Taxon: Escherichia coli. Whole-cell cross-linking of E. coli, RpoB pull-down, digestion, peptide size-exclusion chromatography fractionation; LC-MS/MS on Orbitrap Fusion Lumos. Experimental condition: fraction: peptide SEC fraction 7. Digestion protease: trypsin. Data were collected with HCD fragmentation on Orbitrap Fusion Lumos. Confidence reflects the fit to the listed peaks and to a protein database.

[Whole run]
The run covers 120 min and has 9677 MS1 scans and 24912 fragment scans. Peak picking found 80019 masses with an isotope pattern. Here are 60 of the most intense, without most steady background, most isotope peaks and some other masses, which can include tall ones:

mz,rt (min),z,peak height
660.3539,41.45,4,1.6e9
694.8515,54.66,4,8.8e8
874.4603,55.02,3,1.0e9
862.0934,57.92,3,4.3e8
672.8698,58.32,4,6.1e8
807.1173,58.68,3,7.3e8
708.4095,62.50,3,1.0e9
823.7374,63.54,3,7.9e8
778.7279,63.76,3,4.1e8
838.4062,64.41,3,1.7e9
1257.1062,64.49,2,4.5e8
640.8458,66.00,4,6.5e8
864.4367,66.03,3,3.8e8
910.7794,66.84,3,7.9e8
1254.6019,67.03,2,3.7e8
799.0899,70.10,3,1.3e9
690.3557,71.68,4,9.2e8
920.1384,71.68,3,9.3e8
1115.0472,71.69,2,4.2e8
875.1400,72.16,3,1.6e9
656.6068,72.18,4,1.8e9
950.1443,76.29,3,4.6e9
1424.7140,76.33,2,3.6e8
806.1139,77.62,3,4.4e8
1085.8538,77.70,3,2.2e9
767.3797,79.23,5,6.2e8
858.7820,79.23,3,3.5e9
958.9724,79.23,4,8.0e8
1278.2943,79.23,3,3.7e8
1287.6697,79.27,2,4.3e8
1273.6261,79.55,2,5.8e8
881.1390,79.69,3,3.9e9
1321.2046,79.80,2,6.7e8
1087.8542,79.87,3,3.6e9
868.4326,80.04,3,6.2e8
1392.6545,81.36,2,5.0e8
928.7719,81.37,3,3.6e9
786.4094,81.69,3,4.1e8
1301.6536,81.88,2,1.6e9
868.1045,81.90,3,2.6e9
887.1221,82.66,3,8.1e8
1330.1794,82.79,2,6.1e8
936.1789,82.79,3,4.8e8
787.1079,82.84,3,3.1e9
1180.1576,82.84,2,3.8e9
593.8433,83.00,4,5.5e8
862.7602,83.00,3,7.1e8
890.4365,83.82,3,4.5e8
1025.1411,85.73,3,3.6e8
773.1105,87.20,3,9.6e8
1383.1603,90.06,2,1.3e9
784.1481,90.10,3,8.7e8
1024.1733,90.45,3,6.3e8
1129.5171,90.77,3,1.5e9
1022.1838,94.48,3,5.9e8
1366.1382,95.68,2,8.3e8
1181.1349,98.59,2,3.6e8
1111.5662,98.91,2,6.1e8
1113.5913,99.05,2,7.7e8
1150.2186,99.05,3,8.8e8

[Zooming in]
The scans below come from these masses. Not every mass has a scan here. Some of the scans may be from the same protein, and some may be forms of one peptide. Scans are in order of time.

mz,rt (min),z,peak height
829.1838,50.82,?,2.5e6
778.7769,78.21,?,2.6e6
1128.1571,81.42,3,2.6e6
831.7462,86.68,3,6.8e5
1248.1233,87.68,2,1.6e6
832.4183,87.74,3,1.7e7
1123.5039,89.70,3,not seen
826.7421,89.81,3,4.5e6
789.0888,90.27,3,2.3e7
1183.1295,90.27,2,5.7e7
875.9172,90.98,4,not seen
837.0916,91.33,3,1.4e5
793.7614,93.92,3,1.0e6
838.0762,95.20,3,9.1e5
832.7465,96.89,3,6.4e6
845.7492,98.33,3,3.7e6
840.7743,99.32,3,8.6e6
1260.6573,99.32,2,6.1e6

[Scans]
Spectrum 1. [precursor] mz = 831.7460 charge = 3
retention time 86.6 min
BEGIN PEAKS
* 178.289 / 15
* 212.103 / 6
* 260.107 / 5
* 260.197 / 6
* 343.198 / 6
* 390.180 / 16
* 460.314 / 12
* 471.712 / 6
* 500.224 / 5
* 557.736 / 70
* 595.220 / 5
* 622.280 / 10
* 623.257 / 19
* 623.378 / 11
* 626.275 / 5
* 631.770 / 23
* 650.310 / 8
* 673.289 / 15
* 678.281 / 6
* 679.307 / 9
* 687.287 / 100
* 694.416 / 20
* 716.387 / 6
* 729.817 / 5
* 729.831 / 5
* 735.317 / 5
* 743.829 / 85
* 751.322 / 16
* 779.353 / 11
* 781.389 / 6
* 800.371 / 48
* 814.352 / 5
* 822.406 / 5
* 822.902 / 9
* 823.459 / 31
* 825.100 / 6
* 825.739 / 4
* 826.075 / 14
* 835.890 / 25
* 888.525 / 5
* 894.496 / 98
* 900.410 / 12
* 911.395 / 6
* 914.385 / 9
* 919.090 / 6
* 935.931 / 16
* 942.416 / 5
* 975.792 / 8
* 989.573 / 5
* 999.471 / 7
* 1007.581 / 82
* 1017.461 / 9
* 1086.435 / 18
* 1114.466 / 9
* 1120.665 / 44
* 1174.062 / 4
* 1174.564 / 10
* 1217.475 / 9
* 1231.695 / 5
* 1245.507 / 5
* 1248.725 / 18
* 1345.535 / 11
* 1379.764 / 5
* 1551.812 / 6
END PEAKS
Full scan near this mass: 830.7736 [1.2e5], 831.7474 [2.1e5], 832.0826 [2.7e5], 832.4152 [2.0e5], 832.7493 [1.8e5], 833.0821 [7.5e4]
Possible peptides: {"M[+15.9949]VHNGIE[-18.0106]YGDMQLIAEAYSLLK": "leaning, 65%"}
What each peak is: 260.107 (internal MQ), 260.197 (y2), 390.180 (b7²⁺), 460.314 (y4), 471.712 (b8²⁺), 500.224 (b9²⁺), 557.736 (b10²⁺), 623.257 (b11²⁺), 623.378 (y5), 650.310 (b6-H2O), 678.281 (b12-H2O²⁺), 687.287 (b12²⁺), 694.416 (y6), 735.317 (b13-NH3²⁺), 743.829 (b13²⁺), 779.353 (b7), 800.371 (b14²⁺), 823.459 (y7), 825.739 (p-H2O³⁺), 826.075 (p-NH3³⁺), 835.890 (b15²⁺), 894.496 (y8), 900.410 (b16²⁺), 935.931 (b17²⁺), 942.416 (b8), 989.573 (y9-H2O), 1007.581 (y9), 1017.461 (b18²⁺), 1114.466 (b10), 1120.665 (y10), 1174.062 (b21²⁺), 1174.564 (b21²⁺ isotope), 1231.695 (y11-NH3), 1245.507 (b11), 1248.725 (y11), 1379.764 (y12), 1551.812 (y14)

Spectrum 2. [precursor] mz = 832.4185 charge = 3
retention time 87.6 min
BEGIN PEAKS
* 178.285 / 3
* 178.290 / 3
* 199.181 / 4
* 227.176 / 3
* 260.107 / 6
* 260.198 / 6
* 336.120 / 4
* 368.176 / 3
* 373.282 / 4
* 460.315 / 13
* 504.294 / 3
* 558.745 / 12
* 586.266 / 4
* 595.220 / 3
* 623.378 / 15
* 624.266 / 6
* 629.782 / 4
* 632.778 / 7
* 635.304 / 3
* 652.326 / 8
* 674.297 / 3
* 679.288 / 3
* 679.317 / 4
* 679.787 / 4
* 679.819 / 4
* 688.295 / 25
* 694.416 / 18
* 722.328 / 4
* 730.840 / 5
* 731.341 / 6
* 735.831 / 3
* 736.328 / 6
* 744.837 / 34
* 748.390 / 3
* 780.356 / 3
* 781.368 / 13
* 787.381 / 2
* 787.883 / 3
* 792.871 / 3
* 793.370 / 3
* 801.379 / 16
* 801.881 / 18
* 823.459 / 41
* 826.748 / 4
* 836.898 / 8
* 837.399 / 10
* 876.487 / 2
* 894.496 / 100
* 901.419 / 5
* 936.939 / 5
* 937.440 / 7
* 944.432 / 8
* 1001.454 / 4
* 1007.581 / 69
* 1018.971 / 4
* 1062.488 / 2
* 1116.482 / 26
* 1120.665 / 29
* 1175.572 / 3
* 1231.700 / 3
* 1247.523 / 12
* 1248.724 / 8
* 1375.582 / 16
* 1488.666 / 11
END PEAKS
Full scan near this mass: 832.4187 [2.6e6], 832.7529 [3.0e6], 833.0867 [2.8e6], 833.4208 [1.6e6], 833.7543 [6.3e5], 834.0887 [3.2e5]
Possible peptides: {"MVHNGIEYGDMQLIAEAYSLLK": "confident, 99%"}
What each peak is: 199.181 (internal LI-CO), 227.176 (internal LI), 260.107 (internal MQ), 260.198 (y2), 336.120 (internal YGD), 368.176 (b3), 373.282 (y3), 460.315 (y4), 504.294 (y9²⁺), 558.745 (b10²⁺), 623.378 (y5), 624.266 (b11²⁺), 635.304 (b6-NH3), 652.326 (b6), 679.288 (b12-H2O²⁺), 679.787 (b12-NH3²⁺), 688.295 (b12²⁺), 694.416 (y6), 735.831 (b13-H2O²⁺), 736.328 (b13-NH3²⁺), 744.837 (b13²⁺), 781.368 (b7), 792.871 (b14-NH3²⁺), 793.370 (b14-NH3²⁺ isotope), 801.379 (b14²⁺), 801.881 (b14²⁺ isotope), 823.459 (y7), 826.748 (p-NH3³⁺), 836.898 (b15²⁺), 837.399 (b15²⁺ isotope), 876.487 (y8-H2O), 894.496 (y8), 901.419 (b16²⁺), 936.939 (b17²⁺), 937.440 (b17²⁺ isotope), 944.432 (b8), 1001.454 (b9), 1007.581 (y9), 1116.482 (b10), 1120.665 (y10), 1231.700 (y11-NH3), 1247.523 (b11), 1248.724 (y11), 1375.582 (b12), 1488.666 (b13)

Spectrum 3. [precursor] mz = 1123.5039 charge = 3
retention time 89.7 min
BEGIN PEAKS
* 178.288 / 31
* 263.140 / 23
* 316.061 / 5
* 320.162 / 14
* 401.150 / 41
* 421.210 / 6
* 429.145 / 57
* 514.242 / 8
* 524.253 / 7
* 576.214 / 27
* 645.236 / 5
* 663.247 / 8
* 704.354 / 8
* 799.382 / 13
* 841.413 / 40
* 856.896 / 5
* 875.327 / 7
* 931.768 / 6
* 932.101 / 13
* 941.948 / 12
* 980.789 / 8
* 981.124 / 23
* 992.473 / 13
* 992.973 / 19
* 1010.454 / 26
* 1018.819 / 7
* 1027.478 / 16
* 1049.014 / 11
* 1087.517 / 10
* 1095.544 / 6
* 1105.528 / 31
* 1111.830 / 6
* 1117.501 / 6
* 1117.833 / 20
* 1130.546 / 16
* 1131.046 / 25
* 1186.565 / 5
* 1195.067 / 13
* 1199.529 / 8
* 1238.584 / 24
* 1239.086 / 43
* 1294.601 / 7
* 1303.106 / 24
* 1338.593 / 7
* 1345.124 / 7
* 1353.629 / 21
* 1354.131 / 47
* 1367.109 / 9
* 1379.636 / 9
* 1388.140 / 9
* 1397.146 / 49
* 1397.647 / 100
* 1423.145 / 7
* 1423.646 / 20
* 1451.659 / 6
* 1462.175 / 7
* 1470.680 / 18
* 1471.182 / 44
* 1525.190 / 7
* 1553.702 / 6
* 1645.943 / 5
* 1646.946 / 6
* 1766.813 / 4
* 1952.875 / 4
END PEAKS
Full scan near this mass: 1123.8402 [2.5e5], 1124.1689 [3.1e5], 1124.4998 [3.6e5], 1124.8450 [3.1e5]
Possible peptides: {"C[+39.9949]GDIFSTESEYLTGLDREIGDADHGLNMNR": "leaning, 70%"}
What each peak is: 316.061 (b3), 401.150 (a4), 421.210 (y7²⁺), 429.145 (b4), 514.242 (y9²⁺), 576.214 (b5), 645.236 (b6-H2O), 663.247 (b6), 704.354 (y6), 799.382 (y14²⁺), 841.413 (y7), 856.896 (y15²⁺), 875.327 (b8-H2O), 941.948 (y17²⁺), 992.473 (y18²⁺), 992.973 (y18²⁺ isotope), 1010.454 (y9-NH3), 1027.478 (y9), 1049.014 (y19²⁺), 1117.501 (p-H2O³⁺), 1117.833 (p-NH3³⁺), 1130.546 (y20²⁺), 1131.046 (y20²⁺ isotope), 1186.565 (y21-NH3²⁺), 1195.067 (y21²⁺), 1199.529 (y11), 1238.584 (y22²⁺), 1239.086 (y22²⁺ isotope), 1294.601 (y12-H2O), 1303.106 (y23²⁺), 1345.124 (y24-NH3²⁺), 1353.629 (y24²⁺), 1354.131 (y24²⁺ isotope), 1388.140 (y25-H2O²⁺), 1397.146 (y25²⁺), 1397.647 (y25²⁺ isotope), 1423.646 (y13-H2O), 1462.175 (y26-NH3²⁺), 1470.680 (y26²⁺), 1471.182 (y26²⁺ isotope)

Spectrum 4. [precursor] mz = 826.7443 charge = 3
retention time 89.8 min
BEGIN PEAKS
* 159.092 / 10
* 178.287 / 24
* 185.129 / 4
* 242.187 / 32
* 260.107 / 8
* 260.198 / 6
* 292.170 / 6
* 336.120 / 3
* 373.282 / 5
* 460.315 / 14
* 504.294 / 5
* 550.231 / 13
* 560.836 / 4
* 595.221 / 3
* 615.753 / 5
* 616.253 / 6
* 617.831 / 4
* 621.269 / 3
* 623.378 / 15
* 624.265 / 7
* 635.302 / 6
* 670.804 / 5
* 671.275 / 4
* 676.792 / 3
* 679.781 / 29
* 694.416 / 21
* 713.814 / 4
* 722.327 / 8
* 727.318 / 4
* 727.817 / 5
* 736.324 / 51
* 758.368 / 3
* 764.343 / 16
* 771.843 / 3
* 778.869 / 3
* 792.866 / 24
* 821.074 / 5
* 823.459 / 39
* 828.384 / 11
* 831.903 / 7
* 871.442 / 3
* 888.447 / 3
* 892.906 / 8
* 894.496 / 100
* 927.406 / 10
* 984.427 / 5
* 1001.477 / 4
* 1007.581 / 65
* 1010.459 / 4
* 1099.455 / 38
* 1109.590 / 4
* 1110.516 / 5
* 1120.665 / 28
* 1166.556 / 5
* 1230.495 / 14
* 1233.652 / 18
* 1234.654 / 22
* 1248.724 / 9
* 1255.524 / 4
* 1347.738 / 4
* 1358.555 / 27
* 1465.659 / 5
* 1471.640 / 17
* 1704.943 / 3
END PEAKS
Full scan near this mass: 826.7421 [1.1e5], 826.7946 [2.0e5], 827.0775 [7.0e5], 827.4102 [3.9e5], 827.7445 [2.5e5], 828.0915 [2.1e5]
Relative to scan 2, this peptide measures about 17.02 Da lighter. The peaks in common include that scan's y5, y6, y7, y8, y9, y9²⁺, y10 and y11. Shifted by that mass: that scan's b6 to 635.302, b7 to 764.343, b8 to 927.406, b9 to 984.427, b10 to 1099.455.
Possible peptides: {"MVHN[-17.0265]GIEYGDMQLIAEAYSLLK": "leaning, 65%"}
What each peak is: 185.129 (internal IA), 242.187 (y2-H2O), 260.107 (internal MQ), 260.198 (y2), 336.120 (internal YGD), 373.282 (y3), 460.315 (y4), 504.294 (y9²⁺), 550.231 (b10²⁺), 560.836 (y10²⁺), 615.753 (b11²⁺), 616.253 (b11²⁺ isotope), 623.378 (y5), 635.302 (b6), 679.781 (b12²⁺), 694.416 (y6), 727.318 (b13-H2O²⁺), 727.817 (b13-NH3²⁺), 736.324 (b13²⁺), 764.343 (b7), 792.866 (b14²⁺), 821.074 (p-NH3³⁺), 823.459 (y7), 828.384 (b15²⁺), 892.906 (b16²⁺), 894.496 (y8), 927.406 (b8), 984.427 (b9), 1007.581 (y9), 1099.455 (b10), 1120.665 (y10), 1166.556 (b21²⁺), 1230.495 (b11), 1248.724 (y11), 1358.555 (b12), 1471.640 (b13)

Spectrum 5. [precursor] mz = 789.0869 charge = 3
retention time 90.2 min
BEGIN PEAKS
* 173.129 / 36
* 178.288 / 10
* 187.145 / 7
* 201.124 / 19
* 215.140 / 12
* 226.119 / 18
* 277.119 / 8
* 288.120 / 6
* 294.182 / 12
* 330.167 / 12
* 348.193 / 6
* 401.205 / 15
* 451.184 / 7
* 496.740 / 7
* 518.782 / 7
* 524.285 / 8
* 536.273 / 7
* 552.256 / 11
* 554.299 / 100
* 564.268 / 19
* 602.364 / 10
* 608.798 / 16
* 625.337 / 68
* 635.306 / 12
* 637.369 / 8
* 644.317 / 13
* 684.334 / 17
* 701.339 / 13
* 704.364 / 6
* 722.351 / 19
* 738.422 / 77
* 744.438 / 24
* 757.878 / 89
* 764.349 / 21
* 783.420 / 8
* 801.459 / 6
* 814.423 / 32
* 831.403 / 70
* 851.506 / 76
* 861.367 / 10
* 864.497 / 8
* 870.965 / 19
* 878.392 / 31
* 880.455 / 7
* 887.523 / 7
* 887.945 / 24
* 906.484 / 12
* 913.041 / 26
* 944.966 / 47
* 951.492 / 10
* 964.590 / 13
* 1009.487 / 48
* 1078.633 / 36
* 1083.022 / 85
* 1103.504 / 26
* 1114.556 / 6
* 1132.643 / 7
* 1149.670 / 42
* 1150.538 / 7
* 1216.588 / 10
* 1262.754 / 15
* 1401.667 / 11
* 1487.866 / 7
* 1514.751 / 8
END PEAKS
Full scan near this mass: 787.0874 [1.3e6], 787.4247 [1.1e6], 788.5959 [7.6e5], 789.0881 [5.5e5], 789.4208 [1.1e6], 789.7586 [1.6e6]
Possible peptides: {"ITDAYAENPQIANLLLAPYFK": "confident, 99%"}
What each peak is: 187.145 (a2), 215.140 (b2), 226.119 (internal PQ), 288.120 (internal TDA), 294.182 (y2), 330.167 (b3), 401.205 (b4), 451.184 (internal TDAY), 524.285 (internal PQIAN), 536.273 (a5), 554.299 (y4), 564.268 (b5), 625.337 (y5), 635.306 (b6), 637.369 (internal PQIANL), 738.422 (y6), 744.438 (y13²⁺), 764.349 (b7), 783.420 (p-NH3³⁺), 801.459 (y14²⁺), 851.506 (y7), 861.367 (b8-NH3), 878.392 (b8), 964.590 (y8), 1078.633 (y9), 1103.504 (b10), 1132.643 (y10-NH3), 1149.670 (y10), 1216.588 (b11), 1262.754 (y11), 1401.667 (b13), 1487.866 (y13), 1514.751 (b14)

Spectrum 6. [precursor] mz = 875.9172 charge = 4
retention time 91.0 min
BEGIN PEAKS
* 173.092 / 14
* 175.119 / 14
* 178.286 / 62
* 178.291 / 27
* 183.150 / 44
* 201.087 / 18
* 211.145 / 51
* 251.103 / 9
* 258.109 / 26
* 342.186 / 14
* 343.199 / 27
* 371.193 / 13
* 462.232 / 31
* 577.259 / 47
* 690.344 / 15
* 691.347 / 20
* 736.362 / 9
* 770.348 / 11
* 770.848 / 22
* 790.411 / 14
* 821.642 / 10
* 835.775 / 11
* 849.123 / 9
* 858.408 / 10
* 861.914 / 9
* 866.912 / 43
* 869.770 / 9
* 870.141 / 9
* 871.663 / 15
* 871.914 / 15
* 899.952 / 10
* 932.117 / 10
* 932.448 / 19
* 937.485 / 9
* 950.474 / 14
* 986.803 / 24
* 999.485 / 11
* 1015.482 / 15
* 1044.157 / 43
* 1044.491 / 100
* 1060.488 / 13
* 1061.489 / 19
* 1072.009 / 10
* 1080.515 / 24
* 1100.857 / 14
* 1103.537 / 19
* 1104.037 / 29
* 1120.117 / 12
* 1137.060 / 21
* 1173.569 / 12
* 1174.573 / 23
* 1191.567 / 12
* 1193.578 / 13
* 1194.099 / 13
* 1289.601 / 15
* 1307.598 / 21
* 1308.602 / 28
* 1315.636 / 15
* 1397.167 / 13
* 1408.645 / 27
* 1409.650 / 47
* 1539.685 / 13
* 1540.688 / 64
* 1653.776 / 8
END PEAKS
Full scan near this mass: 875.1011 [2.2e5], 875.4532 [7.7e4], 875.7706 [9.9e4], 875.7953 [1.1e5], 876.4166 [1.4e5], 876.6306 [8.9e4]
Possible peptides: {"AEGISSYYDELIEMTSYWHLLGEGTHTVNGK": "fairly confident, 90%"}
What each peak is: 173.092 (a2), 201.087 (b2), 258.109 (b3), 343.199 (a4), 371.193 (b4), 871.663 (p-NH3⁴⁺), 871.914 (p-NH3⁴⁺ isotope), 899.952 (y16²⁺), 950.474 (y17²⁺), 999.485 (y10), 1044.157 (y27³⁺), 1044.491 (y27³⁺ isotope), 1072.009 (y19-NH3²⁺), 1080.515 (y19²⁺), 1100.857 (y29³⁺), 1137.060 (y20²⁺), 1315.636 (y23²⁺), 1397.167 (y24²⁺)

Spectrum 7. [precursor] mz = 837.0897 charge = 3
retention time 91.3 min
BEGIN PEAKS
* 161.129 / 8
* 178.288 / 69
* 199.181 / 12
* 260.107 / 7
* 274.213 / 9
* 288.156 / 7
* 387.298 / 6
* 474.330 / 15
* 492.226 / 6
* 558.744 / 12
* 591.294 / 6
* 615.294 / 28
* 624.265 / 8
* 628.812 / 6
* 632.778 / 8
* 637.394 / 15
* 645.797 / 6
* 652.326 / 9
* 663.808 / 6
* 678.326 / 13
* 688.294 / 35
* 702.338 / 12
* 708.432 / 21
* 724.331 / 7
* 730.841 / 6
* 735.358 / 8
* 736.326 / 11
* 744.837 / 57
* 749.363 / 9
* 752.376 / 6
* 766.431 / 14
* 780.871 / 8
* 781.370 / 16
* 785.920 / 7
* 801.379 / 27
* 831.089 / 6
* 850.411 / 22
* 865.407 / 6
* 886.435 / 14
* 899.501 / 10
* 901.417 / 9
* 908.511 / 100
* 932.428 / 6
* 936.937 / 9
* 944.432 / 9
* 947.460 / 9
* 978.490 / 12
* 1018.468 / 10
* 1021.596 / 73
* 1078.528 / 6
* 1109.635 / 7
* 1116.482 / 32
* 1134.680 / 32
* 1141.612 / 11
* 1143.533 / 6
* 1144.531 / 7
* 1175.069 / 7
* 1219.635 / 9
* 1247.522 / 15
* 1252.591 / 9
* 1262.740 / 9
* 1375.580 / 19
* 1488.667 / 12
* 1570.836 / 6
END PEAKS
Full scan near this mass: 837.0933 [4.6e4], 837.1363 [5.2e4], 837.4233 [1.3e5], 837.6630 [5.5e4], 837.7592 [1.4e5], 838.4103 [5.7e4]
Possible peptides: not identified

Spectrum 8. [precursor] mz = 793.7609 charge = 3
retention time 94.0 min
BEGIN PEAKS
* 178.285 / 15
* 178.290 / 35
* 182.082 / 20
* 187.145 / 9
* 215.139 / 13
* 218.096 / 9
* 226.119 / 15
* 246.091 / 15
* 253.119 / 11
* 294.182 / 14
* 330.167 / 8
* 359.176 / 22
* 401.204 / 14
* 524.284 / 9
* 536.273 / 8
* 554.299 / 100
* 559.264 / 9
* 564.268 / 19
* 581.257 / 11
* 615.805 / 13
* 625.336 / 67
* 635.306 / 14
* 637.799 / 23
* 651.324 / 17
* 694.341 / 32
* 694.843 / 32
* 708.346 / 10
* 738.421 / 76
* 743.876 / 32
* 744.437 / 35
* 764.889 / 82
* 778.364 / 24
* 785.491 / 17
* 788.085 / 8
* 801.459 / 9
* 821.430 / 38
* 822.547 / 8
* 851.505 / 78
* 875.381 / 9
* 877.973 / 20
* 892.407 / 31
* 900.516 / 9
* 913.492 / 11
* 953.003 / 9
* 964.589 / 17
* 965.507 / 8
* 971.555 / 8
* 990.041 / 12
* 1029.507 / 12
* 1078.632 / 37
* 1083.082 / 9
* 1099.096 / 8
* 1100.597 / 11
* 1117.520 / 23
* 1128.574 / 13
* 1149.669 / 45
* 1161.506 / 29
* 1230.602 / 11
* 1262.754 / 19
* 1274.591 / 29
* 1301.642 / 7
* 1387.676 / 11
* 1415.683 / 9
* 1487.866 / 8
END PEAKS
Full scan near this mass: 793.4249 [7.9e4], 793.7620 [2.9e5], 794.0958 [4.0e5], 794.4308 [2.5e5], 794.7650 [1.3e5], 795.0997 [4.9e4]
Against scan 5, this peptide measures about 14.02 Da heavier. Shared peaks include that scan's y7, y8, y9, y10, y11, y13, y13²⁺ and y14²⁺. Moved by the same mass: that scan's b7 to 778.364, b8 to 892.407, b10 to 1117.520, b11 to 1230.602, b13 to 1415.683.
Possible peptides: {"ITDAYAE[+14.0157]NPQIANLLLAPYFK": "fairly confident, 90%"}
What each peak is: 187.145 (a2), 215.139 (b2), 226.119 (internal PQ), 294.182 (y2), 330.167 (b3), 401.204 (b4), 524.284 (internal PQIAN), 536.273 (a5), 554.299 (y4), 564.268 (b5), 625.336 (y5), 635.306 (b6), 738.421 (y6), 744.437 (y13²⁺), 778.364 (b7), 788.085 (p-NH3³⁺), 801.459 (y14²⁺), 851.505 (y7), 875.381 (b8-NH3), 892.407 (b8), 964.589 (y8), 990.041 (y17²⁺), 1078.632 (y9), 1117.520 (b10), 1149.669 (y10), 1230.602 (b11), 1262.754 (y11), 1301.642 (b12), 1415.683 (b13), 1487.866 (y13)

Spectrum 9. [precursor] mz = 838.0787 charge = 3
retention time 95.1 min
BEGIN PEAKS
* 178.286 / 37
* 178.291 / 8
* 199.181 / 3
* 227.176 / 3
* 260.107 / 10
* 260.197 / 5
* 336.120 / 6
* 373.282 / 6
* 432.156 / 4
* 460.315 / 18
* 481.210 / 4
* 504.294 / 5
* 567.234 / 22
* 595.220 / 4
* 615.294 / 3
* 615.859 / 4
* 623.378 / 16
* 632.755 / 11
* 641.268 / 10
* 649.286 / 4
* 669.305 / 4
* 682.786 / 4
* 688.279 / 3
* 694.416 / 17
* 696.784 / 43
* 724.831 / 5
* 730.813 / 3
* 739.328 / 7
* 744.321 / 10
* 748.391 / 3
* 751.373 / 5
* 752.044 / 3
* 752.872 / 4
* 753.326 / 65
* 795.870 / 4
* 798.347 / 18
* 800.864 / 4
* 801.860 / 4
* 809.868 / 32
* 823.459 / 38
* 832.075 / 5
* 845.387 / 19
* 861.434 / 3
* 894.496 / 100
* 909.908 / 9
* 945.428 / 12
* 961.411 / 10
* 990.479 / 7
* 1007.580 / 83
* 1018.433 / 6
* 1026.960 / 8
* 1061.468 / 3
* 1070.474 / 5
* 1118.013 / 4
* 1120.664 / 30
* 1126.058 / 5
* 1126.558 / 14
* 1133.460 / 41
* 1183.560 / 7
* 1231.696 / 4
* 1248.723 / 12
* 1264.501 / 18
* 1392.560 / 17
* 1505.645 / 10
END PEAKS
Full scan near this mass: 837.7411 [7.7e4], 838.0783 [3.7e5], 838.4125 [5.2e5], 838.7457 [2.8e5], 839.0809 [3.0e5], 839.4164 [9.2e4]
Compared with scan 2, this peptide measures about 16.98 Da heavier. Recurring here: that scan's y5, y6, y7, y8, y9, y9²⁺, y10 and y11. Moved by the same mass: scan 2's b6 to 669.305, b7 to 798.347, b8 to 961.411, b9 to 1018.433, b10 to 1133.460.
Possible peptides: {"M[+15.9949]VHN[+0.9840]GIEYGDMQLIAEAYSLLK": "fairly confident, 90%"}
What each peak is: 199.181 (internal LI-CO), 227.176 (internal LI), 260.107 (internal MQ), 260.197 (y2), 336.120 (internal YGD), 373.282 (y3), 432.156 (internal GDMQ), 460.315 (y4), 481.210 (b8²⁺), 504.294 (y9²⁺), 567.234 (b10²⁺), 615.859 (y11-H2O²⁺), 623.378 (y5), 632.755 (b11²⁺), 669.305 (b6), 694.416 (y6), 696.784 (b12²⁺), 744.321 (b13-H2O²⁺), 753.326 (b13²⁺), 798.347 (b7), 800.864 (b14-H2O²⁺), 809.868 (b14²⁺), 823.459 (y7), 832.075 (p-H2O³⁺), 845.387 (b15²⁺), 894.496 (y8), 909.908 (b16²⁺), 945.428 (b17²⁺), 961.411 (b8), 1007.580 (y9), 1018.433 (b9), 1026.960 (b18²⁺), 1061.468 (b19-H2O²⁺), 1070.474 (b19²⁺), 1118.013 (b20-H2O²⁺), 1120.664 (y10), 1133.460 (b10), 1183.560 (b21²⁺), 1231.696 (y11-NH3), 1248.723 (y11), 1264.501 (b11), 1392.560 (b12), 1505.645 (b13)

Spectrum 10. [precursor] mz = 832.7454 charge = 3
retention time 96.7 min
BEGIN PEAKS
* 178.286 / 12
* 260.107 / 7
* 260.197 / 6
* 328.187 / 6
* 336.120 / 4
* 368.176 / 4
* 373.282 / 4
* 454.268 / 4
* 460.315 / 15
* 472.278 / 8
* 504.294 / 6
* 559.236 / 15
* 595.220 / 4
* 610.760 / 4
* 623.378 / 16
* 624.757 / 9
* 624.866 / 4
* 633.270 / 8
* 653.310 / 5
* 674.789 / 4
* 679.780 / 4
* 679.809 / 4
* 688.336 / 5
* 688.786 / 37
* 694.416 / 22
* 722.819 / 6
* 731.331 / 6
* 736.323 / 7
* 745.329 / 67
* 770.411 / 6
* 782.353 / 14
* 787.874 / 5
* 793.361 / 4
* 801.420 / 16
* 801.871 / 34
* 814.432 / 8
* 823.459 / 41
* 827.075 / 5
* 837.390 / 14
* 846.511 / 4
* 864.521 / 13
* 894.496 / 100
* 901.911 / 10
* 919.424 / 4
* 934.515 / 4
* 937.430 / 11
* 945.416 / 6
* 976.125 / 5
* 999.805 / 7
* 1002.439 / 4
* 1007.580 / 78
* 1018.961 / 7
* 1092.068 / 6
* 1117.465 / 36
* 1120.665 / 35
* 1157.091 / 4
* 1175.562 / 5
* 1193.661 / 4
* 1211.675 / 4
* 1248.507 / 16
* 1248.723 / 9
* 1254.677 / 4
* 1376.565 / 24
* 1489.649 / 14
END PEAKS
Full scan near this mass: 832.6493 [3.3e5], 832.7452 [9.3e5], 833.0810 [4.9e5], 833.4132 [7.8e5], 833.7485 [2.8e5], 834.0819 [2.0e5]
Against scan 2, this peptide measures about 0.98 Da heavier. Shared peaks include scan 2's y5, y6, y7, y8, y9, y9²⁺, y10 and y11. Shifted by that mass: scan 2's b6 to 653.310, b7 to 782.353, b8 to 945.416, b9 to 1002.439, b10 to 1117.465.
Possible peptides: {"MVHN[+0.9840]GIEYGDMQLIAEAYSLLK": "fairly confident, 95%"}
What each peak is: 260.107 (internal MQ), 260.197 (y2), 336.120 (internal YGD), 368.176 (b3), 373.282 (y3), 460.315 (y4), 504.294 (y9²⁺), 559.236 (b10²⁺), 623.378 (y5), 624.757 (b11²⁺), 624.866 (y11²⁺), 653.310 (b6), 679.780 (b12-H2O²⁺), 688.786 (b12²⁺), 694.416 (y6), 736.323 (b13-H2O²⁺), 745.329 (b13²⁺), 782.353 (b7), 793.361 (b14-NH3²⁺), 801.871 (b14²⁺), 823.459 (y7), 827.075 (p-NH3³⁺), 837.390 (b15²⁺), 894.496 (y8), 901.911 (b16²⁺), 937.430 (b17²⁺), 945.416 (b8), 1002.439 (b9), 1007.580 (y9), 1018.961 (b18²⁺), 1117.465 (b10), 1120.665 (y10), 1175.562 (b21²⁺), 1248.507 (b11), 1248.723 (y11), 1376.565 (b12), 1489.649 (b13)

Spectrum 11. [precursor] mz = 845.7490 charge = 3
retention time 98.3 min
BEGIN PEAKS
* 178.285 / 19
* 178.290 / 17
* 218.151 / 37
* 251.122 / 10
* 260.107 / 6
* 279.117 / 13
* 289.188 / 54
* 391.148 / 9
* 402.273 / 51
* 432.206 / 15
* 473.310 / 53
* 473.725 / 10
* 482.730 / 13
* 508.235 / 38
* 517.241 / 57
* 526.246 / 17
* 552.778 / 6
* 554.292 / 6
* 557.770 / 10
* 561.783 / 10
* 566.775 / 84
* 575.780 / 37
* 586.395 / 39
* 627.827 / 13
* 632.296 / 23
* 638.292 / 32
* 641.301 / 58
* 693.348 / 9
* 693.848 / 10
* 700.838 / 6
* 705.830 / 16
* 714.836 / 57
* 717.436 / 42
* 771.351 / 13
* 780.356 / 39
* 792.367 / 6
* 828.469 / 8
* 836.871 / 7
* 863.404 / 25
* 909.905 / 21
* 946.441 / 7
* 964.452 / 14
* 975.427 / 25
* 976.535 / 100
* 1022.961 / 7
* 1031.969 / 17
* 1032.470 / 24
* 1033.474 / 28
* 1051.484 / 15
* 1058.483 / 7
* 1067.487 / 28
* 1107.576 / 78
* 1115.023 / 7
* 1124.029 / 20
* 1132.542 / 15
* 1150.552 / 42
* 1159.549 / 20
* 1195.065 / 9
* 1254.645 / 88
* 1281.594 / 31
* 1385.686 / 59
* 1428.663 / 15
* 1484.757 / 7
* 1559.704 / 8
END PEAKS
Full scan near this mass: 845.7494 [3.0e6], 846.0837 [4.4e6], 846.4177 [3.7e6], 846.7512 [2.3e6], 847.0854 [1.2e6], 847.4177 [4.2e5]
Possible peptides: {"SIGHQDPGATSVMFMMQMLALAAK": "confident, 99%"}
What each peak is: 218.151 (y2), 251.122 (internal MF-CO), 260.107 (internal MQ), 279.117 (internal MF), 289.188 (y3), 391.148 (internal MMQ), 402.273 (y4), 432.206 (b9²⁺), 473.310 (y5), 473.725 (b10-H2O²⁺), 482.730 (b10²⁺), 517.241 (b11-H2O²⁺), 526.246 (b11²⁺), 554.292 (y10²⁺), 566.775 (b12-H2O²⁺), 575.780 (b12²⁺), 586.395 (y6), 627.827 (y11²⁺), 632.296 (b13-H2O²⁺), 638.292 (b6), 641.301 (b13²⁺), 693.348 (y12²⁺), 693.848 (y12²⁺ isotope), 705.830 (b14-H2O²⁺), 714.836 (b14²⁺), 717.436 (y7), 771.351 (b15-H2O²⁺), 780.356 (b15²⁺), 792.367 (b8), 828.469 (y8-NH3), 836.871 (b16-H2O²⁺), 863.404 (b9), 909.905 (b17²⁺), 946.441 (b10-H2O), 964.452 (b10), 975.427 (b18²⁺), 976.535 (y9), 1022.961 (b19-H2O²⁺), 1031.969 (b19²⁺), 1032.470 (b19²⁺ isotope), 1033.474 (b11-H2O), 1051.484 (b11), 1058.483 (b20-H2O²⁺), 1067.487 (b20²⁺), 1107.576 (y10), 1115.023 (b21-H2O²⁺), 1124.029 (b21²⁺), 1132.542 (b12-H2O), 1150.552 (b12), 1159.549 (b22²⁺), 1195.065 (b23²⁺), 1254.645 (y11), 1281.594 (b13), 1385.686 (y12), 1428.663 (b14), 1484.757 (y13), 1559.704 (b15)

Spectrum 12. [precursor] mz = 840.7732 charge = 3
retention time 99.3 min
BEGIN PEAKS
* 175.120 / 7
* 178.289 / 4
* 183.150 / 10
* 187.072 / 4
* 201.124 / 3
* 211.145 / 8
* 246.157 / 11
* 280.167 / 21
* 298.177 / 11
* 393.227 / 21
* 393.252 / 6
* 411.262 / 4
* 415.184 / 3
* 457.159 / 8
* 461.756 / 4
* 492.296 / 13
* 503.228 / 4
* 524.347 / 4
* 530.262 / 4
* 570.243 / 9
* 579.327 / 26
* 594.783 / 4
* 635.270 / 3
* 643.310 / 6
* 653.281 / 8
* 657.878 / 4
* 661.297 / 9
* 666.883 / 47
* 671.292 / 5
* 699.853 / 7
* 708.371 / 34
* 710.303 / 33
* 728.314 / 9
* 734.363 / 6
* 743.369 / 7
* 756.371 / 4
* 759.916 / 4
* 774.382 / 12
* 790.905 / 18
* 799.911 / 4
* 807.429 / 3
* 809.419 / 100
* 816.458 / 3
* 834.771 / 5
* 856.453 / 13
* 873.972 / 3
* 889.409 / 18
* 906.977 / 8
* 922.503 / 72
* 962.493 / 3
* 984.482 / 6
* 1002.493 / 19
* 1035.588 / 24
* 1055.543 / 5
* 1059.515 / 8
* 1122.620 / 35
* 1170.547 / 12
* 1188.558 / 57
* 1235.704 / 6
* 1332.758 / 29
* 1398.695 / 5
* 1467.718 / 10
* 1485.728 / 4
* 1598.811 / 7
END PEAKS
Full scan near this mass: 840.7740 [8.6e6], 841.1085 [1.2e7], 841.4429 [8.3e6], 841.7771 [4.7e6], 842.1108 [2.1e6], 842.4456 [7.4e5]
Possible peptides: {"WTSQSALDLGEPLSLITESVFAR": "confident, 98%"}
What each peak is: 175.120 (y1), 183.150 (internal PL-CO), 187.072 (internal GE), 201.124 (internal LS), 211.145 (internal PL), 246.157 (y2), 280.167 (internal PLS-H2O), 298.177 (internal PLS), 393.227 (y3), 411.262 (internal PLSL), 415.184 (internal DLGE), 461.756 (y8²⁺), 492.296 (y4), 503.228 (b4), 524.347 (internal PLSLI), 579.327 (y5), 657.878 (y12-H2O²⁺), 661.297 (b6), 666.883 (y12²⁺), 708.371 (y6), 756.371 (b7-H2O), 759.916 (y14²⁺), 774.382 (b7), 809.419 (y7), 816.458 (y15²⁺), 834.771 (p-H2O³⁺), 873.972 (y16²⁺), 889.409 (b8), 922.503 (y8), 984.482 (b9-H2O), 1002.493 (b9), 1035.588 (y9), 1059.515 (b10), 1122.620 (y10), 1170.547 (b11-H2O), 1188.558 (b11), 1235.704 (y11), 1332.758 (y12), 1398.695 (b13), 1467.718 (b14-H2O), 1485.728 (b14), 1598.811 (b15)

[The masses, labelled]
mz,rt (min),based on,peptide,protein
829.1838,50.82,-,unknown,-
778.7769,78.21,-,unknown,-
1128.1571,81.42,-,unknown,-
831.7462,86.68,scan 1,M[+15.9949]VHNGIE[-18.0106]YGDMQLIAEAYSLLK (uncertain),"gnd, if the peptide is right"
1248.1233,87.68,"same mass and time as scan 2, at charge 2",MVHNGIEYGDMQLIAEAYSLLK,gnd
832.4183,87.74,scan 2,MVHNGIEYGDMQLIAEAYSLLK,gnd
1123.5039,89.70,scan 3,C[+39.9949]GDIFSTESEYLTGLDREIGDADHGLNMNR (uncertain),"dhaL, if the peptide is right"
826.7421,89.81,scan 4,MVHN[-17.0265]GIEYGDMQLIAEAYSLLK (uncertain),"gnd, if the peptide is right"
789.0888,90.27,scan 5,ITDAYAENPQIANLLLAPYFK,gnd
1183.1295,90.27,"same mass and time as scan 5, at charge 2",ITDAYAENPQIANLLLAPYFK,gnd
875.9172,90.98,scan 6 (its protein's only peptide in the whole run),AEGISSYYDELIEMTSYWHLLGEGTHTVNGK,nrdB (rests on one peptide)
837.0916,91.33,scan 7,unknown,-
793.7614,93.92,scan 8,ITDAYAE[+14.0157]NPQIANLLLAPYFK,gnd
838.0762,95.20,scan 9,M[+15.9949]VHN[+0.9840]GIEYGDMQLIAEAYSLLK,gnd
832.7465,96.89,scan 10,MVHN[+0.9840]GIEYGDMQLIAEAYSLLK,gnd
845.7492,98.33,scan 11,SIGHQDPGATSVMFMMQMLALAAK,dhaL
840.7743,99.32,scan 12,WTSQSALDLGEPLSLITESVFAR,gnd
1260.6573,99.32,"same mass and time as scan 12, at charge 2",WTSQSALDLGEPLSLITESVFAR,gnd

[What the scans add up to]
- Scans 2, 5, 8, 9, 10 and 12: 3 peptides of 6-phosphogluconate dehydrogenase, decarboxylating (gnd, P00350). These scans cover residues 184-205, 265-287 and 374-394 of its 468 residues. Scans 1 and 4 may belong here too.